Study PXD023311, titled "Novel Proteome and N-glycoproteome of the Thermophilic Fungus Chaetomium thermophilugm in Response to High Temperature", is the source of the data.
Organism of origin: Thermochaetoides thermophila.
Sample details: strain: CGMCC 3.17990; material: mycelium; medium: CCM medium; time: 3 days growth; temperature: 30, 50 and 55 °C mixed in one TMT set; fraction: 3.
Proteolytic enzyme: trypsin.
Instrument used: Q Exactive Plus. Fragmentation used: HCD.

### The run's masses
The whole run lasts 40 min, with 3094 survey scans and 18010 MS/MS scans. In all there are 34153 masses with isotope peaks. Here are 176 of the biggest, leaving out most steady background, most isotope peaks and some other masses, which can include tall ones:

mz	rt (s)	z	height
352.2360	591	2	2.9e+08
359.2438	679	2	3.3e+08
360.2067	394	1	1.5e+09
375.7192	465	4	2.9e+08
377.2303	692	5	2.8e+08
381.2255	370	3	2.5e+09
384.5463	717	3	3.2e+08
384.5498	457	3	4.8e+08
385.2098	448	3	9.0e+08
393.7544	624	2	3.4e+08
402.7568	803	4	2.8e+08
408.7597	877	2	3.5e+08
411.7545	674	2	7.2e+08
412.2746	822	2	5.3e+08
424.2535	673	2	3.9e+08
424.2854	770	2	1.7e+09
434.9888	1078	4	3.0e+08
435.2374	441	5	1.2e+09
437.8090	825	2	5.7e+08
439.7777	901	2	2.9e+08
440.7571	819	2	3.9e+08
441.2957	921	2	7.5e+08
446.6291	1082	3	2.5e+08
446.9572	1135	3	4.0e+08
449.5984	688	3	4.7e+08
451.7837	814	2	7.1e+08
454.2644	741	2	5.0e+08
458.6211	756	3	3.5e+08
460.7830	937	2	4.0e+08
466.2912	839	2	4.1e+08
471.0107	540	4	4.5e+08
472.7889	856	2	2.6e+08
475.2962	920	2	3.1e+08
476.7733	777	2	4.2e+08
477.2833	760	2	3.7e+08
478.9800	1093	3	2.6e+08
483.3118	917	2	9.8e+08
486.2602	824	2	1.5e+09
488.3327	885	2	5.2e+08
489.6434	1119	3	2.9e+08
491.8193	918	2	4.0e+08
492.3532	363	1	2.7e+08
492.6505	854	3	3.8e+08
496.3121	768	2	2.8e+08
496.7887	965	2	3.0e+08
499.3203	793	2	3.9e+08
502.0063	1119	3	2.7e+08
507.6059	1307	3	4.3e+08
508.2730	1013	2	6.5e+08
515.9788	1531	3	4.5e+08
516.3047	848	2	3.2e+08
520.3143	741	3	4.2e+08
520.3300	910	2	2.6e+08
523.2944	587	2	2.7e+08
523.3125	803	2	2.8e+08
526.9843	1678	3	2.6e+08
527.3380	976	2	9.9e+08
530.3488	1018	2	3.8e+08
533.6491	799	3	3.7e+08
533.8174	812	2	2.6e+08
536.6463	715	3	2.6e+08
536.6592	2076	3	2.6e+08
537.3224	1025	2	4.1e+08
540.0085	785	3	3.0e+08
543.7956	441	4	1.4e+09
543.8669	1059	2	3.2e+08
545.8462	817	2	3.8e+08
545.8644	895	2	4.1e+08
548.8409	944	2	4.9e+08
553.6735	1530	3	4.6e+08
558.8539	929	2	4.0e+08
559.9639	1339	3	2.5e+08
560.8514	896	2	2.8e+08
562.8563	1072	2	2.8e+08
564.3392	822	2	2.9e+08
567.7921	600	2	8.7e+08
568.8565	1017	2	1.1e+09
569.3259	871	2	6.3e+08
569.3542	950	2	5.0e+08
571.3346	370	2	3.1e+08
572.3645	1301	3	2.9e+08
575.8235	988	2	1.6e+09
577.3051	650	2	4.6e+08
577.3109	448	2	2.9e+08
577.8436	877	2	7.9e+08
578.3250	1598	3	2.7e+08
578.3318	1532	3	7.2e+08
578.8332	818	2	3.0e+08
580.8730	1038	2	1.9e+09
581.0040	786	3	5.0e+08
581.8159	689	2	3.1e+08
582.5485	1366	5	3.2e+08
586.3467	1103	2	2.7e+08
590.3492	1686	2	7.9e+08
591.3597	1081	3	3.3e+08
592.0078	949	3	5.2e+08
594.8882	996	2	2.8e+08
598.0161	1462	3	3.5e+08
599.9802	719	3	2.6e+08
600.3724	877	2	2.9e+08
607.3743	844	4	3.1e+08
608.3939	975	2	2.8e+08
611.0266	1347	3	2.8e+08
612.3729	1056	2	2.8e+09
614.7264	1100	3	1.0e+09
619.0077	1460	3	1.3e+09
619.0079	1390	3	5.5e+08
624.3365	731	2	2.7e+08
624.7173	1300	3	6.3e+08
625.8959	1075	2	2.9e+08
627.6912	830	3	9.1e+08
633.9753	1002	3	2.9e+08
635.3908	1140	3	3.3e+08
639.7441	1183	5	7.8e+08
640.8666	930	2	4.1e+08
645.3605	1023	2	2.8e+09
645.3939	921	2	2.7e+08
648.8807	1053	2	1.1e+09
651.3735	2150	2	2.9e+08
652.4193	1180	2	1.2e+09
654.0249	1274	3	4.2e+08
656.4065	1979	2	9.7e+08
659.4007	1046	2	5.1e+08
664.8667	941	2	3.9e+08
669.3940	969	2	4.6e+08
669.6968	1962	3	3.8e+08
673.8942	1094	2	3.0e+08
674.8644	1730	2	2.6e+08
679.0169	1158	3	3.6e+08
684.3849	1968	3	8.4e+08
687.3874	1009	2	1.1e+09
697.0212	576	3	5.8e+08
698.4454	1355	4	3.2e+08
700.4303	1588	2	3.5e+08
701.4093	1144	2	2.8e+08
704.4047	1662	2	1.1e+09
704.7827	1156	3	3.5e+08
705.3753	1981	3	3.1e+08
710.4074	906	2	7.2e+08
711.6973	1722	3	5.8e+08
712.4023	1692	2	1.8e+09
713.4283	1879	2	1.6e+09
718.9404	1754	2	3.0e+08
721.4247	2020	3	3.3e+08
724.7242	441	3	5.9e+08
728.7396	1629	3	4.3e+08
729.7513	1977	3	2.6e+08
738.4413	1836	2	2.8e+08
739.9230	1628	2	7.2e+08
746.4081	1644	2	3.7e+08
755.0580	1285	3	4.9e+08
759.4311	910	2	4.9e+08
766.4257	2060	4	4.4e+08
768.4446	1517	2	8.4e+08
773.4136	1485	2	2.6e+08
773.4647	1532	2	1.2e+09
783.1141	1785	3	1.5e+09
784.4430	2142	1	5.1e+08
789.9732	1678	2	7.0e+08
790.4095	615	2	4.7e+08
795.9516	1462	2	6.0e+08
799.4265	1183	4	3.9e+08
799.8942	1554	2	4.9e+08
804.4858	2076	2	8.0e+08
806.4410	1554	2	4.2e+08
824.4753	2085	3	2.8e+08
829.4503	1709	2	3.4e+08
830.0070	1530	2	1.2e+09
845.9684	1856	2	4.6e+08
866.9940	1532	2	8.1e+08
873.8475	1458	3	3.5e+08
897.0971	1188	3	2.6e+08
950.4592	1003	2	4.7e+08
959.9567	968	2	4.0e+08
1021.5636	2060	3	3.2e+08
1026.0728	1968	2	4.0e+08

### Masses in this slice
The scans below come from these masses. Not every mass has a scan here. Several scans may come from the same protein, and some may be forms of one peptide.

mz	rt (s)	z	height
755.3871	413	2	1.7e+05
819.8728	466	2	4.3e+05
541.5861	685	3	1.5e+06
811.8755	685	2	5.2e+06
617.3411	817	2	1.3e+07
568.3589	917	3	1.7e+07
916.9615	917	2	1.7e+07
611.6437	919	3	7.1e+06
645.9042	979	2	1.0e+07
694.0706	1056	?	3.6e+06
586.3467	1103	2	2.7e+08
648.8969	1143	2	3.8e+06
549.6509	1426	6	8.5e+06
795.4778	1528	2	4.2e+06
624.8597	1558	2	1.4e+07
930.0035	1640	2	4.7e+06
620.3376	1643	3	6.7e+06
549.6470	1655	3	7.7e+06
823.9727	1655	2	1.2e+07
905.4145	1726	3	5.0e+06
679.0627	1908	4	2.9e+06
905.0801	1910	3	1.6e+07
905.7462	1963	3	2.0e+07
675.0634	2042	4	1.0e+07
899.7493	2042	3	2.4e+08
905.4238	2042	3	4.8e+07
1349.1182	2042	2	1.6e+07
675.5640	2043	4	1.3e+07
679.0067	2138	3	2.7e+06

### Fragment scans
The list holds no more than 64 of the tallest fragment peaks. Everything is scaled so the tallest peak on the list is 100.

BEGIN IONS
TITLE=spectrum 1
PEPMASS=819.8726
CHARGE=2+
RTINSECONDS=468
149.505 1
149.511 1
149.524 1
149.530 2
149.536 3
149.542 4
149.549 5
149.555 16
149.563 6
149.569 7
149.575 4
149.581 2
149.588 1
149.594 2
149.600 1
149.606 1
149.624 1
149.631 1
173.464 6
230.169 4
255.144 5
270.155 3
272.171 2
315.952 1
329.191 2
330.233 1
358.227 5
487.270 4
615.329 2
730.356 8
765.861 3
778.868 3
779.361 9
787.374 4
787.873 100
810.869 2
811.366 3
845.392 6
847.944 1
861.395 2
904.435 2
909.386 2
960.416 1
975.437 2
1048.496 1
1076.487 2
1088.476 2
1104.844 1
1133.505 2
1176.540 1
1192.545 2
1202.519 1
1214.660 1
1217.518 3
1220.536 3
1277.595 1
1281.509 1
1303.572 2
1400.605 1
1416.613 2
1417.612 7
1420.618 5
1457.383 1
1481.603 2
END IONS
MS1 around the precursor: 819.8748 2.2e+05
Likeliest peptide: [+229.1629]-QEQDMNTGSM[+15.9949]PR 99%
Source protein: LisH domain-containing protein (CTHT_0047260, G0S9V0, Chaetomium thermophilum)
Assignments: 230.169 cleaved tag, 255.144 y2-NH3, 272.171 y2, 330.233 a1, 358.227 b1, 487.270 b2, 615.329 b3, 730.356 b4, 787.873 prec-CH4SO++, 810.869 prec-H2O++, 811.366 prec-NH3++, 845.392 y8-CH4SO, 861.395 b5, 909.386 y8, 960.416 y9-CH4SO, 975.437 b6, 1048.496 a7, 1076.487 b7, 1088.476 y10-CH4SO, 1133.505 b8, 1192.545 a9, 1202.519 b9-H2O, 1217.518 y11-CH4SO, 1220.536 b9, 1281.509 y11, 1303.572 b10-CH4SO

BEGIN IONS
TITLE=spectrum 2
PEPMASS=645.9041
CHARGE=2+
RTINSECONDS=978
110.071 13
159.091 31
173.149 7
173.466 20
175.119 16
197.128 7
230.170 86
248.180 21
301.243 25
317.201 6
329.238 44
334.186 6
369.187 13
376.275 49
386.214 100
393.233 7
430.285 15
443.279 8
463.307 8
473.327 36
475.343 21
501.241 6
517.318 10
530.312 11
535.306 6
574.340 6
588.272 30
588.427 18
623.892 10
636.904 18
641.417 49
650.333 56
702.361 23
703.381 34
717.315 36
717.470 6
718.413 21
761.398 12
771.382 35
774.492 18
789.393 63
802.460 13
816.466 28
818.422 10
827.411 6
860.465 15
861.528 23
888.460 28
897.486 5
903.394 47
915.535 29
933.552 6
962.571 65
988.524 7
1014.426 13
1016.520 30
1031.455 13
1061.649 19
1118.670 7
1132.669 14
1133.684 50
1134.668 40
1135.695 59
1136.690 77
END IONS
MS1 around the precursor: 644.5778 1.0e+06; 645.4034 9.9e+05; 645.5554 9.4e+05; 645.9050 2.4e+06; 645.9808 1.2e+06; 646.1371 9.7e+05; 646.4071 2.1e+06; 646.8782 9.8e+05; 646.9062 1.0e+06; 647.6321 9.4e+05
Likeliest peptide: [+229.1629]-VTSGEIVK[+229.1629] 99%
Source protein: EngB-type G domain-containing protein (CTHT_0043600, G0S8V9, Chaetomium thermophilum)
Assignments: 230.170 cleaved tag, 301.243 a1, 329.238 b1, 376.275 y1, 430.285 b2, 475.343 y2, 517.318 b3, 574.340 b4, 588.427 y3, 636.904 prec-H2O++, 703.381 b5, 717.470 y4, 774.492 y5, 816.466 b6, 861.528 y6, 915.535 b7, 962.571 y7

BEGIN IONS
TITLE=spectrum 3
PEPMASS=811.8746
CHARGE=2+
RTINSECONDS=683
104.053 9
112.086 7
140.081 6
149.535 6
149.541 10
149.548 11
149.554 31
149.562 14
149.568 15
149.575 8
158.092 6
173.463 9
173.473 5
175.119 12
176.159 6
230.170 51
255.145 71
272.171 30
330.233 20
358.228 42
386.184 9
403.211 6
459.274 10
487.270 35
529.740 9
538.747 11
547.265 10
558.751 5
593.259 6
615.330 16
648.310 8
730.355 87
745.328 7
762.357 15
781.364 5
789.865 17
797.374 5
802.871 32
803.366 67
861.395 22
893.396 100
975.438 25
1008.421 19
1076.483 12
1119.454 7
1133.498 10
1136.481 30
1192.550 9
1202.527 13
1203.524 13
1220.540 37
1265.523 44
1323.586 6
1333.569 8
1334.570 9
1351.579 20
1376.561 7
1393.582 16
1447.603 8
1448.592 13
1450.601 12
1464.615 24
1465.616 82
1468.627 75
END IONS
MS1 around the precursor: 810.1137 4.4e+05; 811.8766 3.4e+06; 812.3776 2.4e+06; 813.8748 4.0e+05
Against scan 1, the neutral mass is about 16.00 Da lighter. The peaks in common include scan 1's b3, b4, b5, b6, b7, b8, b9 and y2. Moved by the same mass: that scan's y8 to 893.396, y11 to 1265.523.
Likeliest peptide: [+229.1629]-QEQDMNTGSMPR 99%
Source protein: LisH domain-containing protein (CTHT_0047260, G0S9V0, Chaetomium thermophilum)
Assignments: 104.053 imm M, 112.086 imm R-NH3, 158.092 y1-NH3, 175.119 y1, 230.170 cleaved tag, 255.145 y2-NH3, 272.171 y2, 330.233 a1, 358.228 b1, 386.184 y3-NH3, 403.211 y3, 459.274 a2, 487.270 b2, 547.265 y5, 615.330 b3, 648.310 y6, 730.355 b4, 745.328 y7-NH3, 762.357 y7, 802.871 prec-H2O++, 803.366 prec-NH3++, 861.395 b5, 893.396 y8, 975.438 b6, 1008.421 y9, 1076.483 b7, 1119.454 y10-NH3, 1133.498 b8, 1136.481 y10, 1192.550 a9, 1202.527 b9-H2O, 1203.524 b9-H2O 13C, 1220.540 b9, 1265.523 y11, 1323.586 a10, 1333.569 b10-H2O, 1334.570 b10-H2O 13C, 1351.579 b10

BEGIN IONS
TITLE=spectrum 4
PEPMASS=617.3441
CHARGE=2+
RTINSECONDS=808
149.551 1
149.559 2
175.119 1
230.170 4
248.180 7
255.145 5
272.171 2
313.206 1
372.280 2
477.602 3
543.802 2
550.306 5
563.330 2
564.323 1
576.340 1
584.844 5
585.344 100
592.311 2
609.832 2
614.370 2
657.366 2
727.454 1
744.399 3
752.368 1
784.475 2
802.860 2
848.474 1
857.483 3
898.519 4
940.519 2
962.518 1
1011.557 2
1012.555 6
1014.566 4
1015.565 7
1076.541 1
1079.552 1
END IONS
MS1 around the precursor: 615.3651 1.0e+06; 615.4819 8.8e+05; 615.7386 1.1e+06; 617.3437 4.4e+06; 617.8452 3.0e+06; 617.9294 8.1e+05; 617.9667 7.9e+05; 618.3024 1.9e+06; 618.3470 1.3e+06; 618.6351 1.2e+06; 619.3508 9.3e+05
Likeliest peptide: [+229.1629]-M[+15.9949]LSTIGNPR 90%
Source protein: Signal peptidase complex catalytic subunit SEC11 (CTHT_0035830, G0S718, Chaetomium thermophilum)
Assignments: 175.119 y1, 230.170 cleaved tag, 255.145 y2-NH3, 272.171 y2, 585.344 prec-CH4SO++, 614.370 b4-CH4SO, 657.366 y6, 727.454 b5-CH4SO, 744.399 y7, 784.475 b6-CH4SO, 848.474 b6, 857.483 y8, 898.519 b7-CH4SO, 962.518 b7

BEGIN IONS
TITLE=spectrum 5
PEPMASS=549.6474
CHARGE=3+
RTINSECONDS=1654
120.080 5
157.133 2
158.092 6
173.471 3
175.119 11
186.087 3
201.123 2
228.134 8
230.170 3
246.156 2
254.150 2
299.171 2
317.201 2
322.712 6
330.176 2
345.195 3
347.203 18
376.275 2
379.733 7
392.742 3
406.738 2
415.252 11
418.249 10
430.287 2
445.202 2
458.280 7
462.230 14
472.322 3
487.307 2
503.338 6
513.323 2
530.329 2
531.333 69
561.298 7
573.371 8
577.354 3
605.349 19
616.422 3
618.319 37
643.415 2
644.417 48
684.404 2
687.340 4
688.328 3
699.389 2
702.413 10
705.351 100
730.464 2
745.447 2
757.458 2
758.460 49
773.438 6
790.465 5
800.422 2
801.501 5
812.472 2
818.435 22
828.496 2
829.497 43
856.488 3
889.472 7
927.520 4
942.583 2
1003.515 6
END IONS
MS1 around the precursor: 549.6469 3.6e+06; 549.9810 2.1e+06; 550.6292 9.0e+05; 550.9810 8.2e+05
Likeliest peptide: [+229.1629]-STLINALSGVDTAR 99%
Source protein: EngB-type G domain-containing protein (CTHT_0043600, G0S8V9, Chaetomium thermophilum)
Assignments: 158.092 y1-NH3, 175.119 y1, 186.087 NA internal, 201.123 LS internal, 228.134 IN internal, 230.170 cleaved tag, 246.156 y2, 299.171 INA internal, 317.201 b1, 330.176 y3-NH3, 347.203 y3, 418.249 b2, 445.202 y4-NH3, 462.230 y4, 503.338 a3, 513.323 b3-H2O, 531.333 b3, 561.298 y5, 616.422 a4, 618.319 y6, 644.417 b4, 687.340 y7-H2O, 688.328 y7-NH3, 705.351 y7, 730.464 a5, 758.460 b5, 800.422 y8-H2O, 801.501 a6, 812.472 b6-NH3, 818.435 y8, 829.497 b6, 889.472 y9, 942.583 b7, 1003.515 y10

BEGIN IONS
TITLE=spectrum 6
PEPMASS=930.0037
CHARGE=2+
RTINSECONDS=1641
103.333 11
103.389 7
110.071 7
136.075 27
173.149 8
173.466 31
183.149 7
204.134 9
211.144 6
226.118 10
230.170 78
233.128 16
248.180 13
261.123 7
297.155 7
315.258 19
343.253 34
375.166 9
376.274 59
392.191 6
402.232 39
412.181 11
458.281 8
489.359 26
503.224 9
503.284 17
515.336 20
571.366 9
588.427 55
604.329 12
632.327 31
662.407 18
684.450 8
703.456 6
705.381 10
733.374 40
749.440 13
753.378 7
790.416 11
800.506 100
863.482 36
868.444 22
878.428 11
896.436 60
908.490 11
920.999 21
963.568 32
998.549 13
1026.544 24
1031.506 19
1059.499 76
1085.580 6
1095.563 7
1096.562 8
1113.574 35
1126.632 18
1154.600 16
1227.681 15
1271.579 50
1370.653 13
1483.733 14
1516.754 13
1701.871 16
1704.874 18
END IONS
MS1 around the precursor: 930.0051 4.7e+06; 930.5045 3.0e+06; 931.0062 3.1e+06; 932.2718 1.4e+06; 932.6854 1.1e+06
Likeliest peptide: [+229.1629]-LC[+57.0215]ETYYPDVLK[+229.1629] 99%
Source protein: Uncharacterized protein (CTHT_0051550, G0SDF0, Chaetomium thermophilum)
Assignments: 136.075 imm Y, 230.170 cleaved tag, 233.128 YP-CO internal, 261.123 YP internal, 315.258 a1, 343.253 b1, 376.274 y1, 489.359 y2, 503.284 b2, 588.427 y3, 604.329 a3, 632.327 b3, 703.456 y4, 705.381 a4, 733.374 b4, 800.506 y5, 868.444 a5, 878.428 b5-H2O, 896.436 b5, 920.999 prec-H2O++, 963.568 y6, 1031.506 a6, 1059.499 b6, 1126.632 y7, 1227.681 y8, 1271.579 b8, 1370.653 b9, 1483.733 b10, 1516.754 y10

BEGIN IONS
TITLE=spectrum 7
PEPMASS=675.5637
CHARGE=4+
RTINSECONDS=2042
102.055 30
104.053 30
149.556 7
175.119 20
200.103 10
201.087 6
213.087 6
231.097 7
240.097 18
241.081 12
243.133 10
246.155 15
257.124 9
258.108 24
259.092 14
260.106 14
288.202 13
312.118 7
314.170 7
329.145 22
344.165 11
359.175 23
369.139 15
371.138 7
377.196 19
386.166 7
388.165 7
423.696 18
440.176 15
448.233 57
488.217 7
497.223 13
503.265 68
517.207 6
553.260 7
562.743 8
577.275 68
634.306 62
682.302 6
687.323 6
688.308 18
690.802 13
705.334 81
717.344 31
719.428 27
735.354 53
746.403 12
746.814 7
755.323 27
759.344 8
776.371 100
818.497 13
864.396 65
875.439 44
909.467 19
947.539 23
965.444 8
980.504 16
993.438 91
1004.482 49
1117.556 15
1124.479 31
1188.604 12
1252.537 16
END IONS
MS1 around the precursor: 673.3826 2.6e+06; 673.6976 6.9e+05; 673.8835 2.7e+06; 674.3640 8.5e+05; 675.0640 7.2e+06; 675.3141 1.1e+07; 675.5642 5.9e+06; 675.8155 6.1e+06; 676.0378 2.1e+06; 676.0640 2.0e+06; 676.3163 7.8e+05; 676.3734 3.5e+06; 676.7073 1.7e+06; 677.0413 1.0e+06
Likeliest peptide: [+229.1629]-SADMTEEMQQEAIEVAQEAMAR selected as M+2 99%
Source protein: Dynein light chain (CTHT_0058240, G0SCS3, Chaetomium thermophilum)
Assignments: 102.055 imm E, 104.053 imm M, 175.119 y1, 200.103 AQ internal, 201.087 EA internal, 213.087 TE-H2O internal, 231.097 TE internal, 240.097 QE-H2O internal, 241.081 EE-H2O internal, 243.133 IE internal, 246.155 y2, 257.124 QQ internal, 258.108 QE internal, 259.092 EE internal, 260.106 MQ internal, 314.170 EAI internal, 329.145 QEA internal, 344.165 y6-H2O++, 377.196 y3, 386.166 QQE internal, 388.165 MQQ internal, 448.233 y4, 503.265 b3, 517.207 EMQQ internal, 577.275 y5, 634.306 b4, 687.323 y6-H2O, 688.308 y6-NH3, 705.334 y6, 717.344 b5-H2O, 735.354 b5, 759.344 y7-NH3, 776.371 y7, 864.396 b6, 875.439 y8, 965.444 a7, 993.438 b7, 1004.482 y9, 1117.556 y10, 1124.479 b8, 1188.604 y11, 1252.537 b9

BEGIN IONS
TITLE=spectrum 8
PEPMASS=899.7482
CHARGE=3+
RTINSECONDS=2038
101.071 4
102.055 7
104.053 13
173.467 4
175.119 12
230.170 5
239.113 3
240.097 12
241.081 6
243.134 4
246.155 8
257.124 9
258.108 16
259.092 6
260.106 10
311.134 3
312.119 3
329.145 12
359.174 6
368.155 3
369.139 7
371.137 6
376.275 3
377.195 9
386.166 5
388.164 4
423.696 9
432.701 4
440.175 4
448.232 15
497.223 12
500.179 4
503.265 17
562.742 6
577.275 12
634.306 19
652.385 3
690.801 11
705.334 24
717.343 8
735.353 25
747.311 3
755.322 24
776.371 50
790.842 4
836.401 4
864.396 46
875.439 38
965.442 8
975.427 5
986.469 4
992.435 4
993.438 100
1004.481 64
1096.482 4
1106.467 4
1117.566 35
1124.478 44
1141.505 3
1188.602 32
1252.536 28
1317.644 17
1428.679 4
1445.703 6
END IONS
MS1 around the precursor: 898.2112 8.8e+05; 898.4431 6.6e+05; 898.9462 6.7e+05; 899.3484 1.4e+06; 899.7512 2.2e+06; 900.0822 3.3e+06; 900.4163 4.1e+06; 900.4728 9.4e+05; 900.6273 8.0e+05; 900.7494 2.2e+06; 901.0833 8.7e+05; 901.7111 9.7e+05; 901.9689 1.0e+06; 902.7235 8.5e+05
Likeliest peptide: [+229.1629]-SADMTEEMQQEAIEVAQEAMAR 99%
Source protein: Dynein light chain (CTHT_0058240, G0SCS3, Chaetomium thermophilum)
Assignments: 101.071 imm Q, 102.055 imm E, 104.053 imm M, 175.119 y1, 230.170 cleaved tag, 240.097 QE-H2O internal, 241.081 EE-H2O internal, 243.134 IE internal, 246.155 y2, 257.124 QQ internal, 258.108 QE internal, 259.092 EE internal, 260.106 MQ internal, 311.134 QEA-H2O internal, 329.145 QEA internal, 368.155 QQE-H2O internal, 377.195 y3, 386.166 QQE internal, 388.164 MQQ internal, 448.232 y4, 503.265 b3, 577.275 y5, 634.306 b4, 705.334 y6, 717.343 b5-H2O, 735.353 b5, 776.371 y7, 836.401 a6, 864.396 b6, 875.439 y8, 965.442 a7, 975.427 b7-H2O, 986.469 y9-H2O, 993.438 b7, 1004.481 y9, 1096.482 a8, 1106.467 b8-H2O, 1117.566 y10, 1124.478 b8, 1188.602 y11, 1252.536 b9, 1317.644 y12, 1428.679 y13-NH3, 1445.703 y13

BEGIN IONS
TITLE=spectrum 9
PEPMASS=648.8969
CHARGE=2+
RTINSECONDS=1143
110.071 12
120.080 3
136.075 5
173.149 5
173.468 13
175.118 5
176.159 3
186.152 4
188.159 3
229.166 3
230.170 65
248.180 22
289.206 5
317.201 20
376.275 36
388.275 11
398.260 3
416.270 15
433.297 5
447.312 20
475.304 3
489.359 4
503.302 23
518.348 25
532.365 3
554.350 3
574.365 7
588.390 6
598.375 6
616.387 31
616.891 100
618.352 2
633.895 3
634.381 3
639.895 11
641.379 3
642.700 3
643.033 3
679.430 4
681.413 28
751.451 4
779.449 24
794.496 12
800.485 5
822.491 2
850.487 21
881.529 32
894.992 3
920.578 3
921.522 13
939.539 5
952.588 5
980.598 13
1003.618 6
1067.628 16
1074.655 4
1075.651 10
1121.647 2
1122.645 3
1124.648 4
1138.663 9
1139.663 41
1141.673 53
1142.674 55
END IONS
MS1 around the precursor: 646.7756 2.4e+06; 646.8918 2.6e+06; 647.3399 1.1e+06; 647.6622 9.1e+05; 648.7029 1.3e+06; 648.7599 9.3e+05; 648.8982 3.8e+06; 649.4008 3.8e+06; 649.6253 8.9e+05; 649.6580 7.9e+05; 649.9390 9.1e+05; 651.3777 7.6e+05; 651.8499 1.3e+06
Likeliest peptide: [+229.1629]-SVSLYAAK[+229.1629] 99%
Source protein: 40S ribosomal protein S3 (CTHT_0026360, G0S6I7, Chaetomium thermophilum)
Assignments: 136.075 imm Y, 230.170 cleaved tag, 289.206 a1, 317.201 b1, 376.275 y1, 388.275 a2, 398.260 b2-H2O, 416.270 b2, 447.312 y2, 475.304 a3, 503.302 b3, 518.348 y3, 588.390 a4, 598.375 b4-H2O, 616.387 b4, 639.895 prec-H2O++, 681.413 y4, 751.451 a5, 779.449 b5, 794.496 y5, 822.491 a6, 850.487 b6, 881.529 y6, 921.522 b7, 980.598 y7

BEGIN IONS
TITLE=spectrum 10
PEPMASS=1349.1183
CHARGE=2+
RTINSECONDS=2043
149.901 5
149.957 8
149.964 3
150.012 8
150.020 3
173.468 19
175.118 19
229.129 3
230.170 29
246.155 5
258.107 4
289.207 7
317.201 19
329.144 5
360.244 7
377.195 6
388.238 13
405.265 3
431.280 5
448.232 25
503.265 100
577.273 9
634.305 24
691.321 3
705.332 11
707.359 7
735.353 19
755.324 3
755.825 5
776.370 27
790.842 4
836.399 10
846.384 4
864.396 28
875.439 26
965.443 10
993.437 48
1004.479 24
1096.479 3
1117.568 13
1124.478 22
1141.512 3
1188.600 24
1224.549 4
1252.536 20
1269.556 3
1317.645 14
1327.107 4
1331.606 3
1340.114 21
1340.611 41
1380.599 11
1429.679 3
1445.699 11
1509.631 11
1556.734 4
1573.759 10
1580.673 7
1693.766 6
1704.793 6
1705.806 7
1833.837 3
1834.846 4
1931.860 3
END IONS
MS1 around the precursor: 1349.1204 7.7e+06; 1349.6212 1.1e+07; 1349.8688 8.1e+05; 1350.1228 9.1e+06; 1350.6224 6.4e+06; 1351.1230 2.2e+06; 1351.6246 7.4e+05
The same neutral mass as scan 8, in a different charge state and at about the same time. The peaks in common include scan 8's y6, y7, y8, y9, y10, y11, y12 and y13.
Likeliest peptide: [+229.1629]-SADMTEEMQQEAIEVAQEAMAR 99%
Source protein: Dynein light chain (CTHT_0058240, G0SCS3, Chaetomium thermophilum)
Assignments: 175.118 y1, 229.129 y2-NH3, 230.170 cleaved tag, 246.155 y2, 258.107 QE internal, 289.207 a1, 317.201 b1, 329.144 QEA internal, 360.244 a2, 377.195 y3, 388.238 b2, 448.232 y4, 503.265 b3, 577.273 y5, 634.305 b4, 705.332 y6, 707.359 a5, 735.353 b5, 776.370 y7, 836.399 a6, 846.384 b6-H2O, 864.396 b6, 875.439 y8, 965.443 a7, 993.437 b7, 1004.479 y9, 1096.479 a8, 1117.568 y10, 1124.478 b8, 1188.600 y11, 1252.536 b9, 1317.645 y12, 1340.114 prec-H2O++, 1340.611 prec-NH3++, 1380.599 b10, 1445.699 y13, 1509.631 b11, 1556.734 y14-NH3, 1573.759 y14, 1580.673 b12, 1693.766 b13, 1704.793 y15, 1705.806 y15 13C, 1833.837 y16, 1834.846 y16 13C

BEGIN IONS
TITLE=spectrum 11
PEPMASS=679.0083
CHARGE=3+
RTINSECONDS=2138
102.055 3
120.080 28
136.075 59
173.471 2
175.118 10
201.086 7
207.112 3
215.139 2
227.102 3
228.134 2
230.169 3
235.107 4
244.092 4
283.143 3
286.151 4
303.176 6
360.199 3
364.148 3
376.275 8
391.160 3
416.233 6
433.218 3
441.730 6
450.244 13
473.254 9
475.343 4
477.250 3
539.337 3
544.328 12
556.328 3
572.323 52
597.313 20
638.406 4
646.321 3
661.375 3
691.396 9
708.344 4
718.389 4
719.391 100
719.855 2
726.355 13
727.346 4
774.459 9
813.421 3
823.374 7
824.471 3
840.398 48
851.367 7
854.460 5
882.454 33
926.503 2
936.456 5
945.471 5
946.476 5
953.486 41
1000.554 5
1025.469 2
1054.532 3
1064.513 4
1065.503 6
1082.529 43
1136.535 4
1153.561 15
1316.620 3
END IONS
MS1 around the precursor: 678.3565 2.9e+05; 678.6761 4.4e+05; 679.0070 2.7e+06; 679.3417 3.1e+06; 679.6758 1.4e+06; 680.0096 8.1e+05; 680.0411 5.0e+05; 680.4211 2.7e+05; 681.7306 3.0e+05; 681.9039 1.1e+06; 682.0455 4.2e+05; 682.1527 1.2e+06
Likeliest peptide: [+229.1629]-ADGVFYAELNEFFQR 99%
Source protein: 40S ribosomal protein S3 (CTHT_0026360, G0S6I7, Chaetomium thermophilum)
Assignments: 102.055 imm E, 120.080 imm F, 136.075 imm Y, 175.118 y1, 201.086 AE internal, 207.112 YA-CO internal, 228.134 LN internal, 230.169 cleaved tag, 235.107 YA internal, 244.092 NE internal, 286.151 y2-NH3, 303.176 y2, 364.148 YAE internal, 391.160 NEF internal, 416.233 b2, 433.218 y3-NH3, 450.244 y3, 473.254 b3, 544.328 a4, 572.323 b4, 597.313 y4, 691.396 a5, 708.344 y5-H2O, 719.391 b5, 726.355 y5, 823.374 y6-NH3, 840.398 y6, 854.460 a6, 882.454 b6, 936.456 y7-NH3, 953.486 b7, 1054.532 a8, 1064.513 b8-H2O, 1065.503 y8-NH3, 1082.529 b8, 1136.535 y9-NH3, 1153.561 y9, 1316.620 y10

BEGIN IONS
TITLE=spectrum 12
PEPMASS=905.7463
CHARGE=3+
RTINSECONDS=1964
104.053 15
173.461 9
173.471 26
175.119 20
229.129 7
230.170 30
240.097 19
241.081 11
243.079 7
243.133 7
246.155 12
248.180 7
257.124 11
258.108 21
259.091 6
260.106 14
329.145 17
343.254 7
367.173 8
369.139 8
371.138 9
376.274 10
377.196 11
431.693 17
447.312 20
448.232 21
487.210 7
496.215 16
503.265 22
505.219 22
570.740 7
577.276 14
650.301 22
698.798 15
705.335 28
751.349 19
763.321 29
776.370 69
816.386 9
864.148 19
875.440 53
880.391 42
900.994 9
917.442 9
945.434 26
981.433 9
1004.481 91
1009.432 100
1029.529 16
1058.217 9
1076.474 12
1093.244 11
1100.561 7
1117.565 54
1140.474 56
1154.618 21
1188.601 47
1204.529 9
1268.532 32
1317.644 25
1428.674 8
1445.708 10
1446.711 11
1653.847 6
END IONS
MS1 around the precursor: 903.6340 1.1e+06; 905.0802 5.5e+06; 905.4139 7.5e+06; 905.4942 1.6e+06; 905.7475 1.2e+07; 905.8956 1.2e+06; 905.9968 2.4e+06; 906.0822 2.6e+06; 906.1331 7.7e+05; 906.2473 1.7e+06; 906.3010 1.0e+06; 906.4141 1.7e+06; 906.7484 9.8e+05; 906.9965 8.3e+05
Likeliest peptide: [+229.1629]-SADM[+15.9949]TEEMQQEAIEVAQEAMAR selected as M+2 99%
Source protein: Dynein light chain (CTHT_0058240, G0SCS3, Chaetomium thermophilum)
Assignments: 104.053 imm M, 175.119 y1, 229.129 y2-NH3, 230.170 cleaved tag, 240.097 QE-H2O internal, 241.081 EE-H2O internal, 243.133 IE internal, 246.155 y2, 257.124 QQ internal, 258.108 QE internal, 259.091 EE internal, 260.106 MQ internal, 329.145 QEA internal, 377.196 y3, 448.232 y4, 503.265 b3, 577.276 y5, 650.301 b4, 705.335 y6, 751.349 b5, 776.370 y7, 875.440 y8, 880.391 b6, 945.434 b7-CH4SO, 981.433 a7, 1004.481 y9, 1009.432 b7, 1076.474 b8-CH4SO, 1117.565 y10, 1140.474 b8, 1188.601 y11, 1204.529 b9-CH4SO, 1268.532 b9, 1317.644 y12, 1428.674 y13-NH3, 1445.708 y13, 1446.711 y13 13C

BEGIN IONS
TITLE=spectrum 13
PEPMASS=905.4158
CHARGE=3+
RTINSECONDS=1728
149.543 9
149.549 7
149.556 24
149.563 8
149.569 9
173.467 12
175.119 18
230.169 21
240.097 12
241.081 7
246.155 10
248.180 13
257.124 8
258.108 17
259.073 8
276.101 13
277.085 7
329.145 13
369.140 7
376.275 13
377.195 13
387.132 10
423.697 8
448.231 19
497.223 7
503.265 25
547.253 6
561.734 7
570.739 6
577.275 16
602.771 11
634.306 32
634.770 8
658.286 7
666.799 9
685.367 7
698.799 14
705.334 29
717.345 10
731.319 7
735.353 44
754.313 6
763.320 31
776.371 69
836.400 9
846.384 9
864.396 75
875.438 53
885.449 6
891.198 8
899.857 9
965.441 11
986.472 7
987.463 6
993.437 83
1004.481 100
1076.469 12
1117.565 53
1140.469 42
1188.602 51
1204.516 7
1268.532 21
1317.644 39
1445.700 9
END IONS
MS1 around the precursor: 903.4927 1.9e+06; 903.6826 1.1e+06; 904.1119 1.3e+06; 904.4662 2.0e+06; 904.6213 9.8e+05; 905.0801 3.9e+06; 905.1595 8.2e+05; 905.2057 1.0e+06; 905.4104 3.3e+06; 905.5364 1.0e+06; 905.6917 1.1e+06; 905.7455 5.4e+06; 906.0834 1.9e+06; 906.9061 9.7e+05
Likeliest peptide: [+229.1629]-SADMTEEM[+15.9949]QQEAIEVAQEAMAR selected as M+1 99%
Source protein: Dynein light chain (CTHT_0058240, G0SCS3, Chaetomium thermophilum)
Assignments: 175.119 y1, 230.169 cleaved tag, 240.097 QE-H2O internal, 246.155 y2, 257.124 QQ internal, 258.108 QE internal, 259.073 EM[+15.9949]-H2O internal, 276.101 M[+15.9949]Q internal, 277.085 EM[+15.9949] internal, 329.145 QEA internal, 377.195 y3, 448.231 y4, 503.265 b3, 577.275 y5, 634.306 b4, 705.334 y6, 717.345 b5-H2O, 735.353 b5, 776.371 y7, 836.400 a6, 846.384 b6-H2O, 864.396 b6, 875.438 y8, 965.441 a7, 986.472 y9-H2O, 987.463 y9-NH3, 993.437 b7, 1004.481 y9, 1076.469 b8-CH4SO, 1117.565 y10, 1140.469 b8, 1188.602 y11, 1268.532 b9, 1317.644 y12, 1445.700 y13

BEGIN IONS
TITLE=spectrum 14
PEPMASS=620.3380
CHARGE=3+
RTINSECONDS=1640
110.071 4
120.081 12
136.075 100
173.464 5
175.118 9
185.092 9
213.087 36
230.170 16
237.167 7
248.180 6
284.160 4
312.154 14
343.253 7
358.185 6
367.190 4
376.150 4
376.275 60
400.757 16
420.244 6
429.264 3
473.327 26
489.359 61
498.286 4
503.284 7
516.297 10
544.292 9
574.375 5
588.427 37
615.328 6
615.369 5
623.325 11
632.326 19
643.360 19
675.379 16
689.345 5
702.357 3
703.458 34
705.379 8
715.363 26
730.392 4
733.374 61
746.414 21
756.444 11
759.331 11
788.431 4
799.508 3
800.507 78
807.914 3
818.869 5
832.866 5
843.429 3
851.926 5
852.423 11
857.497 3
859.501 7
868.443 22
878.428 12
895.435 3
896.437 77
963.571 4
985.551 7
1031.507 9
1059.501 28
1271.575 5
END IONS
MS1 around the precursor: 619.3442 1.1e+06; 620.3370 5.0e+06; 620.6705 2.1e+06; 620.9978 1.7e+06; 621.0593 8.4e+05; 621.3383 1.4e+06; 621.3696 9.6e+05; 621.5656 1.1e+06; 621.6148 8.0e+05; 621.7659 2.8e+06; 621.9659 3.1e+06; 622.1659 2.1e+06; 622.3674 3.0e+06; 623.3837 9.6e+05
The same neutral mass as scan 6, in a different charge state and at about the same time. Recurring here: that scan's b6, b8, y1, y2, y3, y4, y5 and y6.
Likeliest peptide: [+229.1629]-LC[+57.0215]ETYYPDVLK[+229.1629] 99%
Source protein: Uncharacterized protein (CTHT_0051550, G0SDF0, Chaetomium thermophilum)
Assignments: 136.075 imm Y, 185.092 PD-CO internal, 213.087 PD internal, 230.170 cleaved tag, 312.154 PDV internal, 343.253 b1, 376.150 YPD internal, 376.275 y1, 400.757 y5++, 489.359 y2, 503.284 b2, 588.427 y3, 632.326 b3, 703.458 y4, 705.379 a4, 715.363 b4-H2O, 733.374 b4, 800.507 y5, 868.443 a5, 878.428 b5-H2O, 896.437 b5, 963.571 y6, 1031.507 a6, 1059.501 b6, 1271.575 b8

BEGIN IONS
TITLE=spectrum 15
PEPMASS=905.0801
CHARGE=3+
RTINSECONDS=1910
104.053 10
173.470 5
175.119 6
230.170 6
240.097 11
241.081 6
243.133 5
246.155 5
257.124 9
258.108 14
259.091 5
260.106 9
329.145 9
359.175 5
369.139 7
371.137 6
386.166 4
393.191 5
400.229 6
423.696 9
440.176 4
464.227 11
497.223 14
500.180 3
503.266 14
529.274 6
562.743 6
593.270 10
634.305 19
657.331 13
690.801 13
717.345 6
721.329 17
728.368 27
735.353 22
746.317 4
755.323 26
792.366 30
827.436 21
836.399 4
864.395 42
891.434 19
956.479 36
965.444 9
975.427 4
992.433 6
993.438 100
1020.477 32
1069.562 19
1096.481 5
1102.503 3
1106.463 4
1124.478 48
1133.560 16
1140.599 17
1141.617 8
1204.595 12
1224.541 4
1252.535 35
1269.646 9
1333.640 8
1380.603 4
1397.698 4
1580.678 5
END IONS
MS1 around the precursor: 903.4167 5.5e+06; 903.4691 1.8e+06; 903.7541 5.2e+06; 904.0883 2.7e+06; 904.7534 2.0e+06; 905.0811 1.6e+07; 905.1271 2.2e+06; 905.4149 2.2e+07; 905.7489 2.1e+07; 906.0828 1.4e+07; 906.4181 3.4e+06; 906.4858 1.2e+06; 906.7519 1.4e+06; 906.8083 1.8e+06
Against scan 8, the neutral mass is about 16.00 Da heavier. Shared peaks include scan 8's b4, b5, b6, b7, b8, b9, y1 and y2. Shifted by that mass: that scan's y3 to 393.191, y4 to 464.227, y5 to 593.270, y6 to 721.329, y7 to 792.366.
Likeliest peptide: [+229.1629]-SADMTEEMQQEAIEVAQEAM[+15.9949]AR 99%
Source protein: Dynein light chain (CTHT_0058240, G0SCS3, Chaetomium thermophilum)
Assignments: 104.053 imm M, 175.119 y1, 230.170 cleaved tag, 240.097 QE-H2O internal, 241.081 EE-H2O internal, 243.133 IE internal, 246.155 y2, 257.124 QQ internal, 258.108 QE internal, 259.091 EE internal, 260.106 MQ internal, 329.145 QEA internal, 386.166 QQE internal, 393.191 y3, 400.229 y4-CH4SO, 464.227 y4, 503.266 b3, 529.274 y5-CH4SO, 593.270 y5, 634.305 b4, 657.331 y6-CH4SO, 717.345 b5-H2O, 721.329 y6, 728.368 y7-CH4SO, 735.353 b5, 792.366 y7, 827.436 y8-CH4SO, 836.399 a6, 864.395 b6, 891.434 y8, 956.479 y9-CH4SO, 965.444 a7, 975.427 b7-H2O, 993.438 b7, 1020.477 y9, 1069.562 y10-CH4SO, 1096.481 a8, 1106.463 b8-H2O, 1124.478 b8, 1133.560 y10, 1140.599 y11-CH4SO, 1204.595 y11, 1224.541 a9, 1252.535 b9, 1269.646 y12-CH4SO, 1333.640 y12, 1380.603 b10, 1397.698 y13-CH4SO, 1580.678 b12

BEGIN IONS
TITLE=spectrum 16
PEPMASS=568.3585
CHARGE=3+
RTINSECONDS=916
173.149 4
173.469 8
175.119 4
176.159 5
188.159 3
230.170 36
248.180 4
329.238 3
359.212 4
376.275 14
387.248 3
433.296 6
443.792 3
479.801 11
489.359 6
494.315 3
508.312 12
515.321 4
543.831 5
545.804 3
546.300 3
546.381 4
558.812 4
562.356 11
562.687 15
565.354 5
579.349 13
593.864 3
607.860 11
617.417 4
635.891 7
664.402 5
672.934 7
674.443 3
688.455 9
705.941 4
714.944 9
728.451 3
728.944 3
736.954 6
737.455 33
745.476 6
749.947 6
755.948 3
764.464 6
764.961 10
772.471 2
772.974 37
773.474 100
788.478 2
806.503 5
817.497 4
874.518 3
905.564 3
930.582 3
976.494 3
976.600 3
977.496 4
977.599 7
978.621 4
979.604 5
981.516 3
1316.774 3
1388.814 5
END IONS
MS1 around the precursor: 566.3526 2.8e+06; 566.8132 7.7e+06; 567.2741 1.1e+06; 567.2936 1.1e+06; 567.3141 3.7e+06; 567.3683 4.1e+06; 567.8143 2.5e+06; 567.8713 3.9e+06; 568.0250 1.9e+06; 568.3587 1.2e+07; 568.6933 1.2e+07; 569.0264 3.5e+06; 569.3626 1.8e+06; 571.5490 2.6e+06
Likeliest peptide: [+229.1629]-E[+57.0215]K[+229.1629]LEAQIK[+229.1629] 55%; alternatively [+229.1629]-EK[+229.1629]LE[+57.0215]AQIK[+229.1629] 10%; alternatively other 35%
The peaks do not settle the modification site.
Source protein: Dynein light chain (CTHT_0058240, G0SCS3, Chaetomium thermophilum), if the peptide is right
Assignments under the best match: 230.170 cleaved tag, 376.275 y1, 387.248 b2++, 443.792 b3++, 489.359 y2, 508.312 b4++, 543.831 b5++, 562.356 prec-H2O+++, 562.687 prec-NH3+++, 607.860 b6++, 617.417 y3, 664.402 b7++, 688.455 y4, 817.497 y5, 930.582 y6

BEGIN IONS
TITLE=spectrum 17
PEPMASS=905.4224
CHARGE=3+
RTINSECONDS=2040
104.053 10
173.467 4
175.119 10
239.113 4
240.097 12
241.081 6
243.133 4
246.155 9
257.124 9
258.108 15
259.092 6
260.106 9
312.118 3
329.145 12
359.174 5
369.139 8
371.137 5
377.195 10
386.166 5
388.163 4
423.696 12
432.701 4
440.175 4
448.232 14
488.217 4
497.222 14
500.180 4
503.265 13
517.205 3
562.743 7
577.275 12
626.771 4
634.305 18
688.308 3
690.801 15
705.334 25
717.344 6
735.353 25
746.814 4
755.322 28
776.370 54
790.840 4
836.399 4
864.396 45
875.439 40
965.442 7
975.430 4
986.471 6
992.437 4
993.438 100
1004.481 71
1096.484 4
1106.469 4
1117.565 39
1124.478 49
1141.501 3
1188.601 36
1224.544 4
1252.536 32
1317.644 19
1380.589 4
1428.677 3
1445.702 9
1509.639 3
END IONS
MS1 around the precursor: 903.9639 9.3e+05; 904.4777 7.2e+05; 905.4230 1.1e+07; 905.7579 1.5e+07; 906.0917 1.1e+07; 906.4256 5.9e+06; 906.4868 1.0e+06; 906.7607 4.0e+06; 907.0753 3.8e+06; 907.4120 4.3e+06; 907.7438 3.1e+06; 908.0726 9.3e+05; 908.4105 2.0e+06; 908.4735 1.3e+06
Likeliest peptide: [+229.1629]-SADMTEEM[+15.9949]QQEAIEVAQEAMAR selected as M+1 90%
Source protein: Dynein light chain (CTHT_0058240, G0SCS3, Chaetomium thermophilum)
Assignments: 104.053 imm M, 175.119 y1, 240.097 QE-H2O internal, 241.081 EE-H2O internal, 243.133 IE internal, 246.155 y2, 257.124 QQ internal, 258.108 QE internal, 259.092 EE internal, 329.145 QEA internal, 377.195 y3, 386.166 QQE internal, 448.232 y4, 503.265 b3, 577.275 y5, 634.305 b4, 688.308 y6-NH3, 705.334 y6, 717.344 b5-H2O, 735.353 b5, 776.370 y7, 836.399 a6, 864.396 b6, 875.439 y8, 965.442 a7, 975.430 b7-H2O, 986.471 y9-H2O, 993.438 b7, 1004.481 y9, 1117.565 y10, 1188.601 y11, 1317.644 y12, 1428.677 y13-NH3, 1445.702 y13

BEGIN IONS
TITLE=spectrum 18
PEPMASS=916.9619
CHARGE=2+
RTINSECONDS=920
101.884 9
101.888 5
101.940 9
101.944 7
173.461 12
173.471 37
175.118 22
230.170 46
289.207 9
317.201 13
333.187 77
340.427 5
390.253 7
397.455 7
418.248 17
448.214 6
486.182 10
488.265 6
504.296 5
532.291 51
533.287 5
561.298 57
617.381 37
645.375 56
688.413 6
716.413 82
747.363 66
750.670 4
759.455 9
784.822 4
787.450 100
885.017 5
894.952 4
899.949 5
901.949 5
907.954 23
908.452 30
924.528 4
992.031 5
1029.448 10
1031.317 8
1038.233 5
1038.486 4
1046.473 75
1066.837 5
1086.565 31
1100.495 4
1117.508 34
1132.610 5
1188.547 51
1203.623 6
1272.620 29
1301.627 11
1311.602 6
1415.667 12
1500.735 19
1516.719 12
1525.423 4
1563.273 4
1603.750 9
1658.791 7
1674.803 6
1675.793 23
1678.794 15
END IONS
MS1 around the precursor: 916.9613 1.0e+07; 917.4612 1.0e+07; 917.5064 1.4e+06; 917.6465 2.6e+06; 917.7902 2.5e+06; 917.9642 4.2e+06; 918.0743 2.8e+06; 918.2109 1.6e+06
Likeliest peptide: [+229.1629]-STNIAAPSDADIDSAR 99%
Source protein: Uncharacterized protein (CTHT_0071690, G0SFQ1, Chaetomium thermophilum)
Assignments: 175.118 y1, 230.170 cleaved tag, 289.207 a1, 317.201 b1, 333.187 y3, 390.253 a2, 418.248 b2, 448.214 y4, 486.182 PSDAD internal, 504.296 a3, 532.291 b3, 561.298 y5, 617.381 a4, 645.375 b4, 688.413 a5, 716.413 b5, 747.363 y7, 759.455 a6, 787.450 b6, 907.954 prec-H2O++, 908.452 prec-NH3++, 1029.448 y10-NH3, 1046.473 y10, 1086.565 b9, 1117.508 y11, 1188.547 y12, 1272.620 b11, 1301.627 y13, 1415.667 y14, 1500.735 b13, 1516.719 y15, 1658.791 b15

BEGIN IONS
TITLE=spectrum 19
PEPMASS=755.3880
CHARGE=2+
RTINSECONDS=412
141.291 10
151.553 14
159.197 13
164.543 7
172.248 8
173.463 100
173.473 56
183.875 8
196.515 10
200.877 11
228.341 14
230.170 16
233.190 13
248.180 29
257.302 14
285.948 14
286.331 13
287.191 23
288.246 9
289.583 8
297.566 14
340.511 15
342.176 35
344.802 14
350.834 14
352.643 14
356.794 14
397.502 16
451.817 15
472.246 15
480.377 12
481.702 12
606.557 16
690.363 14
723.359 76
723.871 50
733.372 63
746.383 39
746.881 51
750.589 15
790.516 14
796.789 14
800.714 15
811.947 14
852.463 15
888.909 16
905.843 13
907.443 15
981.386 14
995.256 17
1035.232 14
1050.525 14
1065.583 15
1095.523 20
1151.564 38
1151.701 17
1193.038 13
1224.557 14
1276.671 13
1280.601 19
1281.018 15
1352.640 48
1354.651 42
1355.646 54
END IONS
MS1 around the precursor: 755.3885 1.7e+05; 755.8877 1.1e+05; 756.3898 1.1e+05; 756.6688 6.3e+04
Likeliest peptide: [+229.1629]-GQTSSVSSSTPSR 99%
Source protein: Uncharacterized protein (CTHT_0051550, G0SDF0, Chaetomium thermophilum)
Assignments: 230.170 cleaved tag, 287.191 b1, 342.176 y3-NH3, 690.363 b5, 746.383 prec-H2O++, 746.881 prec-NH3++, 907.443 y9, 1050.525 b9, 1095.523 y11, 1151.564 b10

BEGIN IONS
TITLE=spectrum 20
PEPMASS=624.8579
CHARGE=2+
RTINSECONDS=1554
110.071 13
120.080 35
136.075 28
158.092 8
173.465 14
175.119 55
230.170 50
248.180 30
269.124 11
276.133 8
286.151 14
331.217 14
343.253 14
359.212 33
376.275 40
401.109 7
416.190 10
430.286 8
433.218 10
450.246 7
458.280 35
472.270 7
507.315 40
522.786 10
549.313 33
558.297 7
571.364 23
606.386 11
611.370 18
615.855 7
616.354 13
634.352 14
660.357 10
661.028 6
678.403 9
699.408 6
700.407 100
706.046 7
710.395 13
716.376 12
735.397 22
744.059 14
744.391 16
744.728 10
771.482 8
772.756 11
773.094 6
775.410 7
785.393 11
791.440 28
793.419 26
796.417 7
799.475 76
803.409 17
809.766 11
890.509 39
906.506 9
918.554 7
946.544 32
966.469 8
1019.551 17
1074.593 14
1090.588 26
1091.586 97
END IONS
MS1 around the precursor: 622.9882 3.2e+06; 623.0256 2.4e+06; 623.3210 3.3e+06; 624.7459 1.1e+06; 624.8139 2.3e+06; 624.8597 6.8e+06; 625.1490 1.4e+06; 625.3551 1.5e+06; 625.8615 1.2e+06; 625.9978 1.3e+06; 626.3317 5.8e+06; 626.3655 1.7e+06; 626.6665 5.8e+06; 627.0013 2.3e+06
Likeliest peptide: [+229.1629]-EVLEVFQR 99%
Source protein: Trehalose-6-phosphate synthase-like protein (CTHT_0049680, G0SBC0, Chaetomium thermophilum)
Assignments: 120.080 imm F, 158.092 y1-NH3, 175.119 y1, 230.170 cleaved tag, 276.133 FQ internal, 286.151 y2-NH3, 331.217 a1, 359.212 b1, 430.286 a2, 433.218 y3-NH3, 450.246 y3, 458.280 b2, 549.313 y4, 571.364 b3, 615.855 prec-H2O++, 700.407 b4, 771.482 a5, 791.440 y6, 799.475 b5, 890.509 y7, 918.554 a6, 946.544 b6, 1074.593 b7
Probably co-isolated: [+229.1629]-VDSQGSYIDGSFVLR [z=3] - 716.376 b5, 793.419 y7, 803.409 b6, 906.506 y8, 966.469 b7

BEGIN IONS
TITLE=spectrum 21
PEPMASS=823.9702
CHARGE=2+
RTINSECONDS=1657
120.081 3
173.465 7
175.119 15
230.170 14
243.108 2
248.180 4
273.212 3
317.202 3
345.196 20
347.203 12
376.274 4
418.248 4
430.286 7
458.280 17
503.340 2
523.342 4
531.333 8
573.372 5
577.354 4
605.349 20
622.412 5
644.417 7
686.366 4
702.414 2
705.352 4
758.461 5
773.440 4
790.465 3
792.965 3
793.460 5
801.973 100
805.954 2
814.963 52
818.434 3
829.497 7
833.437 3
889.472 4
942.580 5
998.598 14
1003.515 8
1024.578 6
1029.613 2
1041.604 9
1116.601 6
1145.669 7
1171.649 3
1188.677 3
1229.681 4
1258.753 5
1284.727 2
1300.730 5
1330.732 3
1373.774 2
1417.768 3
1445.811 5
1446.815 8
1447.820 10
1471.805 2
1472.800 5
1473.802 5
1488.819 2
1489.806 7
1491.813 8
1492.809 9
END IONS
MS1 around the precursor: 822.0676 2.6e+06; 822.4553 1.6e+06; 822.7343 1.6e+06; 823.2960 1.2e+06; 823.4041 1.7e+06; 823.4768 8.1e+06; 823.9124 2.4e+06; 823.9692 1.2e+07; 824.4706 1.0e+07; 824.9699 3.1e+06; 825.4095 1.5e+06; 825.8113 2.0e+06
The same neutral mass as scan 5, in a different charge state and at about the same time. Recurring here: scan 5's b6, b7, y1, y3, y7, y8, y9 and y10.
Likeliest peptide: [+229.1629]-STLINALSGVDTAR 90%
Source protein: EngB-type G domain-containing protein (CTHT_0043600, G0S8V9, Chaetomium thermophilum)
Assignments: 175.119 y1, 230.170 cleaved tag, 317.202 b1, 347.203 y3, 418.248 b2, 503.340 a3, 531.333 b3, 644.417 b4, 705.352 y7, 758.461 b5, 814.963 prec-H2O++, 818.434 y8, 829.497 b6, 889.472 y9, 942.580 b7, 1003.515 y10, 1029.613 b8, 1116.601 y11, 1229.681 y12, 1300.730 b11, 1330.732 y13, 1472.800 b13, 1473.802 b13 13C

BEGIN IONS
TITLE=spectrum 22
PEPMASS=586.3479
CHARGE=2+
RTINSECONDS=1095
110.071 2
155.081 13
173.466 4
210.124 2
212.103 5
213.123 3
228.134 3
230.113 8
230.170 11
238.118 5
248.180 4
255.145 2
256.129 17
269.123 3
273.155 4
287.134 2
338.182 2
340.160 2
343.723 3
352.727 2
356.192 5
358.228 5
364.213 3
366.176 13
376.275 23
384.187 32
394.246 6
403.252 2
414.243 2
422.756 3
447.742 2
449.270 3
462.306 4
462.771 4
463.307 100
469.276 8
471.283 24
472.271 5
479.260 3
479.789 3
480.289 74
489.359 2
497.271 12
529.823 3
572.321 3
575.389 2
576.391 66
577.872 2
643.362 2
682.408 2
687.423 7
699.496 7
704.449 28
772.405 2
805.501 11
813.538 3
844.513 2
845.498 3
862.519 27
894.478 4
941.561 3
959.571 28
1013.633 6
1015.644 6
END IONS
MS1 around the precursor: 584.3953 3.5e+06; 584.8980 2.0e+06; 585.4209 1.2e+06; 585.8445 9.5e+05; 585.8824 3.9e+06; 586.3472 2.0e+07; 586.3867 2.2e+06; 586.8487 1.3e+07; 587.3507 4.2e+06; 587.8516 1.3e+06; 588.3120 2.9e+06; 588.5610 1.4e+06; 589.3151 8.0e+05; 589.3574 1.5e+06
Likeliest peptide: [+42.0106]-AVPGTQISK[+229.1629] 99%
Source protein: 40S ribosomal protein S3 (CTHT_0026360, G0S6I7, Chaetomium thermophilum)
Assignments: 155.081 PG internal, 212.103 TQ-H2O internal, 213.123 b2, 230.113 TQ internal, 230.170 cleaved tag, 238.118 PGT-H2O internal, 256.129 PGT internal, 269.123 GTQ-H2O internal, 287.134 GTQ internal, 343.723 y4-H2O++, 352.727 y4++, 376.275 y1, 384.187 PGTQ internal, 394.246 y5-H2O++, 403.252 y5++, 422.756 y6-H2O++, 463.307 y2, 471.283 y7-H2O++, 480.289 y7++, 497.271 PGTQI internal, 529.823 y8++, 576.391 y3, 687.423 y4-NH3, 704.449 y4, 805.501 y5, 844.513 y6-H2O, 845.498 y6-NH3, 862.519 y6, 941.561 y7-H2O, 959.571 y7

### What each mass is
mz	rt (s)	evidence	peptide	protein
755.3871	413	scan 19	[+229.1629]-GQTSSVSSSTPSR	Uncharacterized protein (G0SDF0)
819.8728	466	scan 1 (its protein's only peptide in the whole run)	[+229.1629]-QEQDMNTGSM[+15.9949]PR	LisH domain-containing protein (G0S9V0) (rests on one peptide)
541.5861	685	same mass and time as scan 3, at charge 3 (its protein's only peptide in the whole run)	[+229.1629]-QEQDMNTGSMPR	LisH domain-containing protein (G0S9V0) (rests on one peptide)
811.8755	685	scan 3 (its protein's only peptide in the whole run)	[+229.1629]-QEQDMNTGSMPR	LisH domain-containing protein (G0S9V0) (rests on one peptide)
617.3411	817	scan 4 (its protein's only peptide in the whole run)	[+229.1629]-M[+15.9949]LSTIGNPR	Signal peptidase complex catalytic subunit SEC11 (G0S718) (rests on one peptide)
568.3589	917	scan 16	[+229.1629]-E[+57.0215]K[+229.1629]LEAQIK[+229.1629] (uncertain)	Dynein light chain (G0SCS3), if the peptide is right
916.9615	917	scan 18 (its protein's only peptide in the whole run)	[+229.1629]-STNIAAPSDADIDSAR	Uncharacterized protein (G0SFQ1) (rests on one peptide)
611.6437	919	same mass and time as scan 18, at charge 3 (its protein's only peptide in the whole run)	[+229.1629]-STNIAAPSDADIDSAR	Uncharacterized protein (G0SFQ1) (rests on one peptide)
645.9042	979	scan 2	[+229.1629]-VTSGEIVK[+229.1629]	EngB-type G domain-containing protein (G0S8V9)
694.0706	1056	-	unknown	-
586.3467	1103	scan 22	[+42.0106]-AVPGTQISK[+229.1629]	40S ribosomal protein S3 (G0S6I7)
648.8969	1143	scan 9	[+229.1629]-SVSLYAAK[+229.1629]	40S ribosomal protein S3 (G0S6I7)
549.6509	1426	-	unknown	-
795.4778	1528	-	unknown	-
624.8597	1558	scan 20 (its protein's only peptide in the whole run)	[+229.1629]-EVLEVFQR	Trehalose-6-phosphate synthase-like protein (G0SBC0) (rests on one peptide)
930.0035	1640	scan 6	[+229.1629]-LC[+57.0215]ETYYPDVLK[+229.1629]	Uncharacterized protein (G0SDF0)
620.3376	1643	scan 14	[+229.1629]-LC[+57.0215]ETYYPDVLK[+229.1629]	Uncharacterized protein (G0SDF0)
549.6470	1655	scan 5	[+229.1629]-STLINALSGVDTAR	EngB-type G domain-containing protein (G0S8V9)
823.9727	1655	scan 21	[+229.1629]-STLINALSGVDTAR	EngB-type G domain-containing protein (G0S8V9)
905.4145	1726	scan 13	[+229.1629]-SADMTEEM[+15.9949]QQEAIEVAQEAMAR selected as M+1	Dynein light chain (G0SCS3)
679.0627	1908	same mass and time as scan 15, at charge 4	[+229.1629]-SADMTEEMQQEAIEVAQEAM[+15.9949]AR	Dynein light chain (G0SCS3)
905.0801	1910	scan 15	[+229.1629]-SADMTEEMQQEAIEVAQEAM[+15.9949]AR	Dynein light chain (G0SCS3)
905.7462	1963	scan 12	[+229.1629]-SADM[+15.9949]TEEMQQEAIEVAQEAMAR selected as M+2	Dynein light chain (G0SCS3)
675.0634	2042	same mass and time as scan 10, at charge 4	[+229.1629]-SADMTEEMQQEAIEVAQEAMAR	Dynein light chain (G0SCS3)
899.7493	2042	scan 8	[+229.1629]-SADMTEEMQQEAIEVAQEAMAR	Dynein light chain (G0SCS3)
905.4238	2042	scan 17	[+229.1629]-SADMTEEM[+15.9949]QQEAIEVAQEAMAR selected as M+1	Dynein light chain (G0SCS3)
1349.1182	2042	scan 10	[+229.1629]-SADMTEEMQQEAIEVAQEAMAR	Dynein light chain (G0SCS3)
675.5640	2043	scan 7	[+229.1629]-SADMTEEMQQEAIEVAQEAMAR selected as M+2	Dynein light chain (G0SCS3)
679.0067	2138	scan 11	[+229.1629]-ADGVFYAELNEFFQR	40S ribosomal protein S3 (G0S6I7)

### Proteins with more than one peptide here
- Scans 2, 5 and 21: 2 peptides of EngB-type G domain-containing protein (CTHT_0043600, G0S8V9, Chaetomium thermophilum). These scans cover residues 175-188 and 427-434 of its 451 residues.
- Scans 6, 14 and 19: 2 peptides of Uncharacterized protein (CTHT_0051550, G0SDF0, Chaetomium thermophilum). These scans cover residues 218-230 and 634-644 of its 946 residues.
- Scans 9, 11 and 22: 3 peptides of 40S ribosomal protein S3 (CTHT_0026360, G0S6I7, Chaetomium thermophilum). These scans cover residues 2-10, 16-30 and 86-93 of its 254 residues.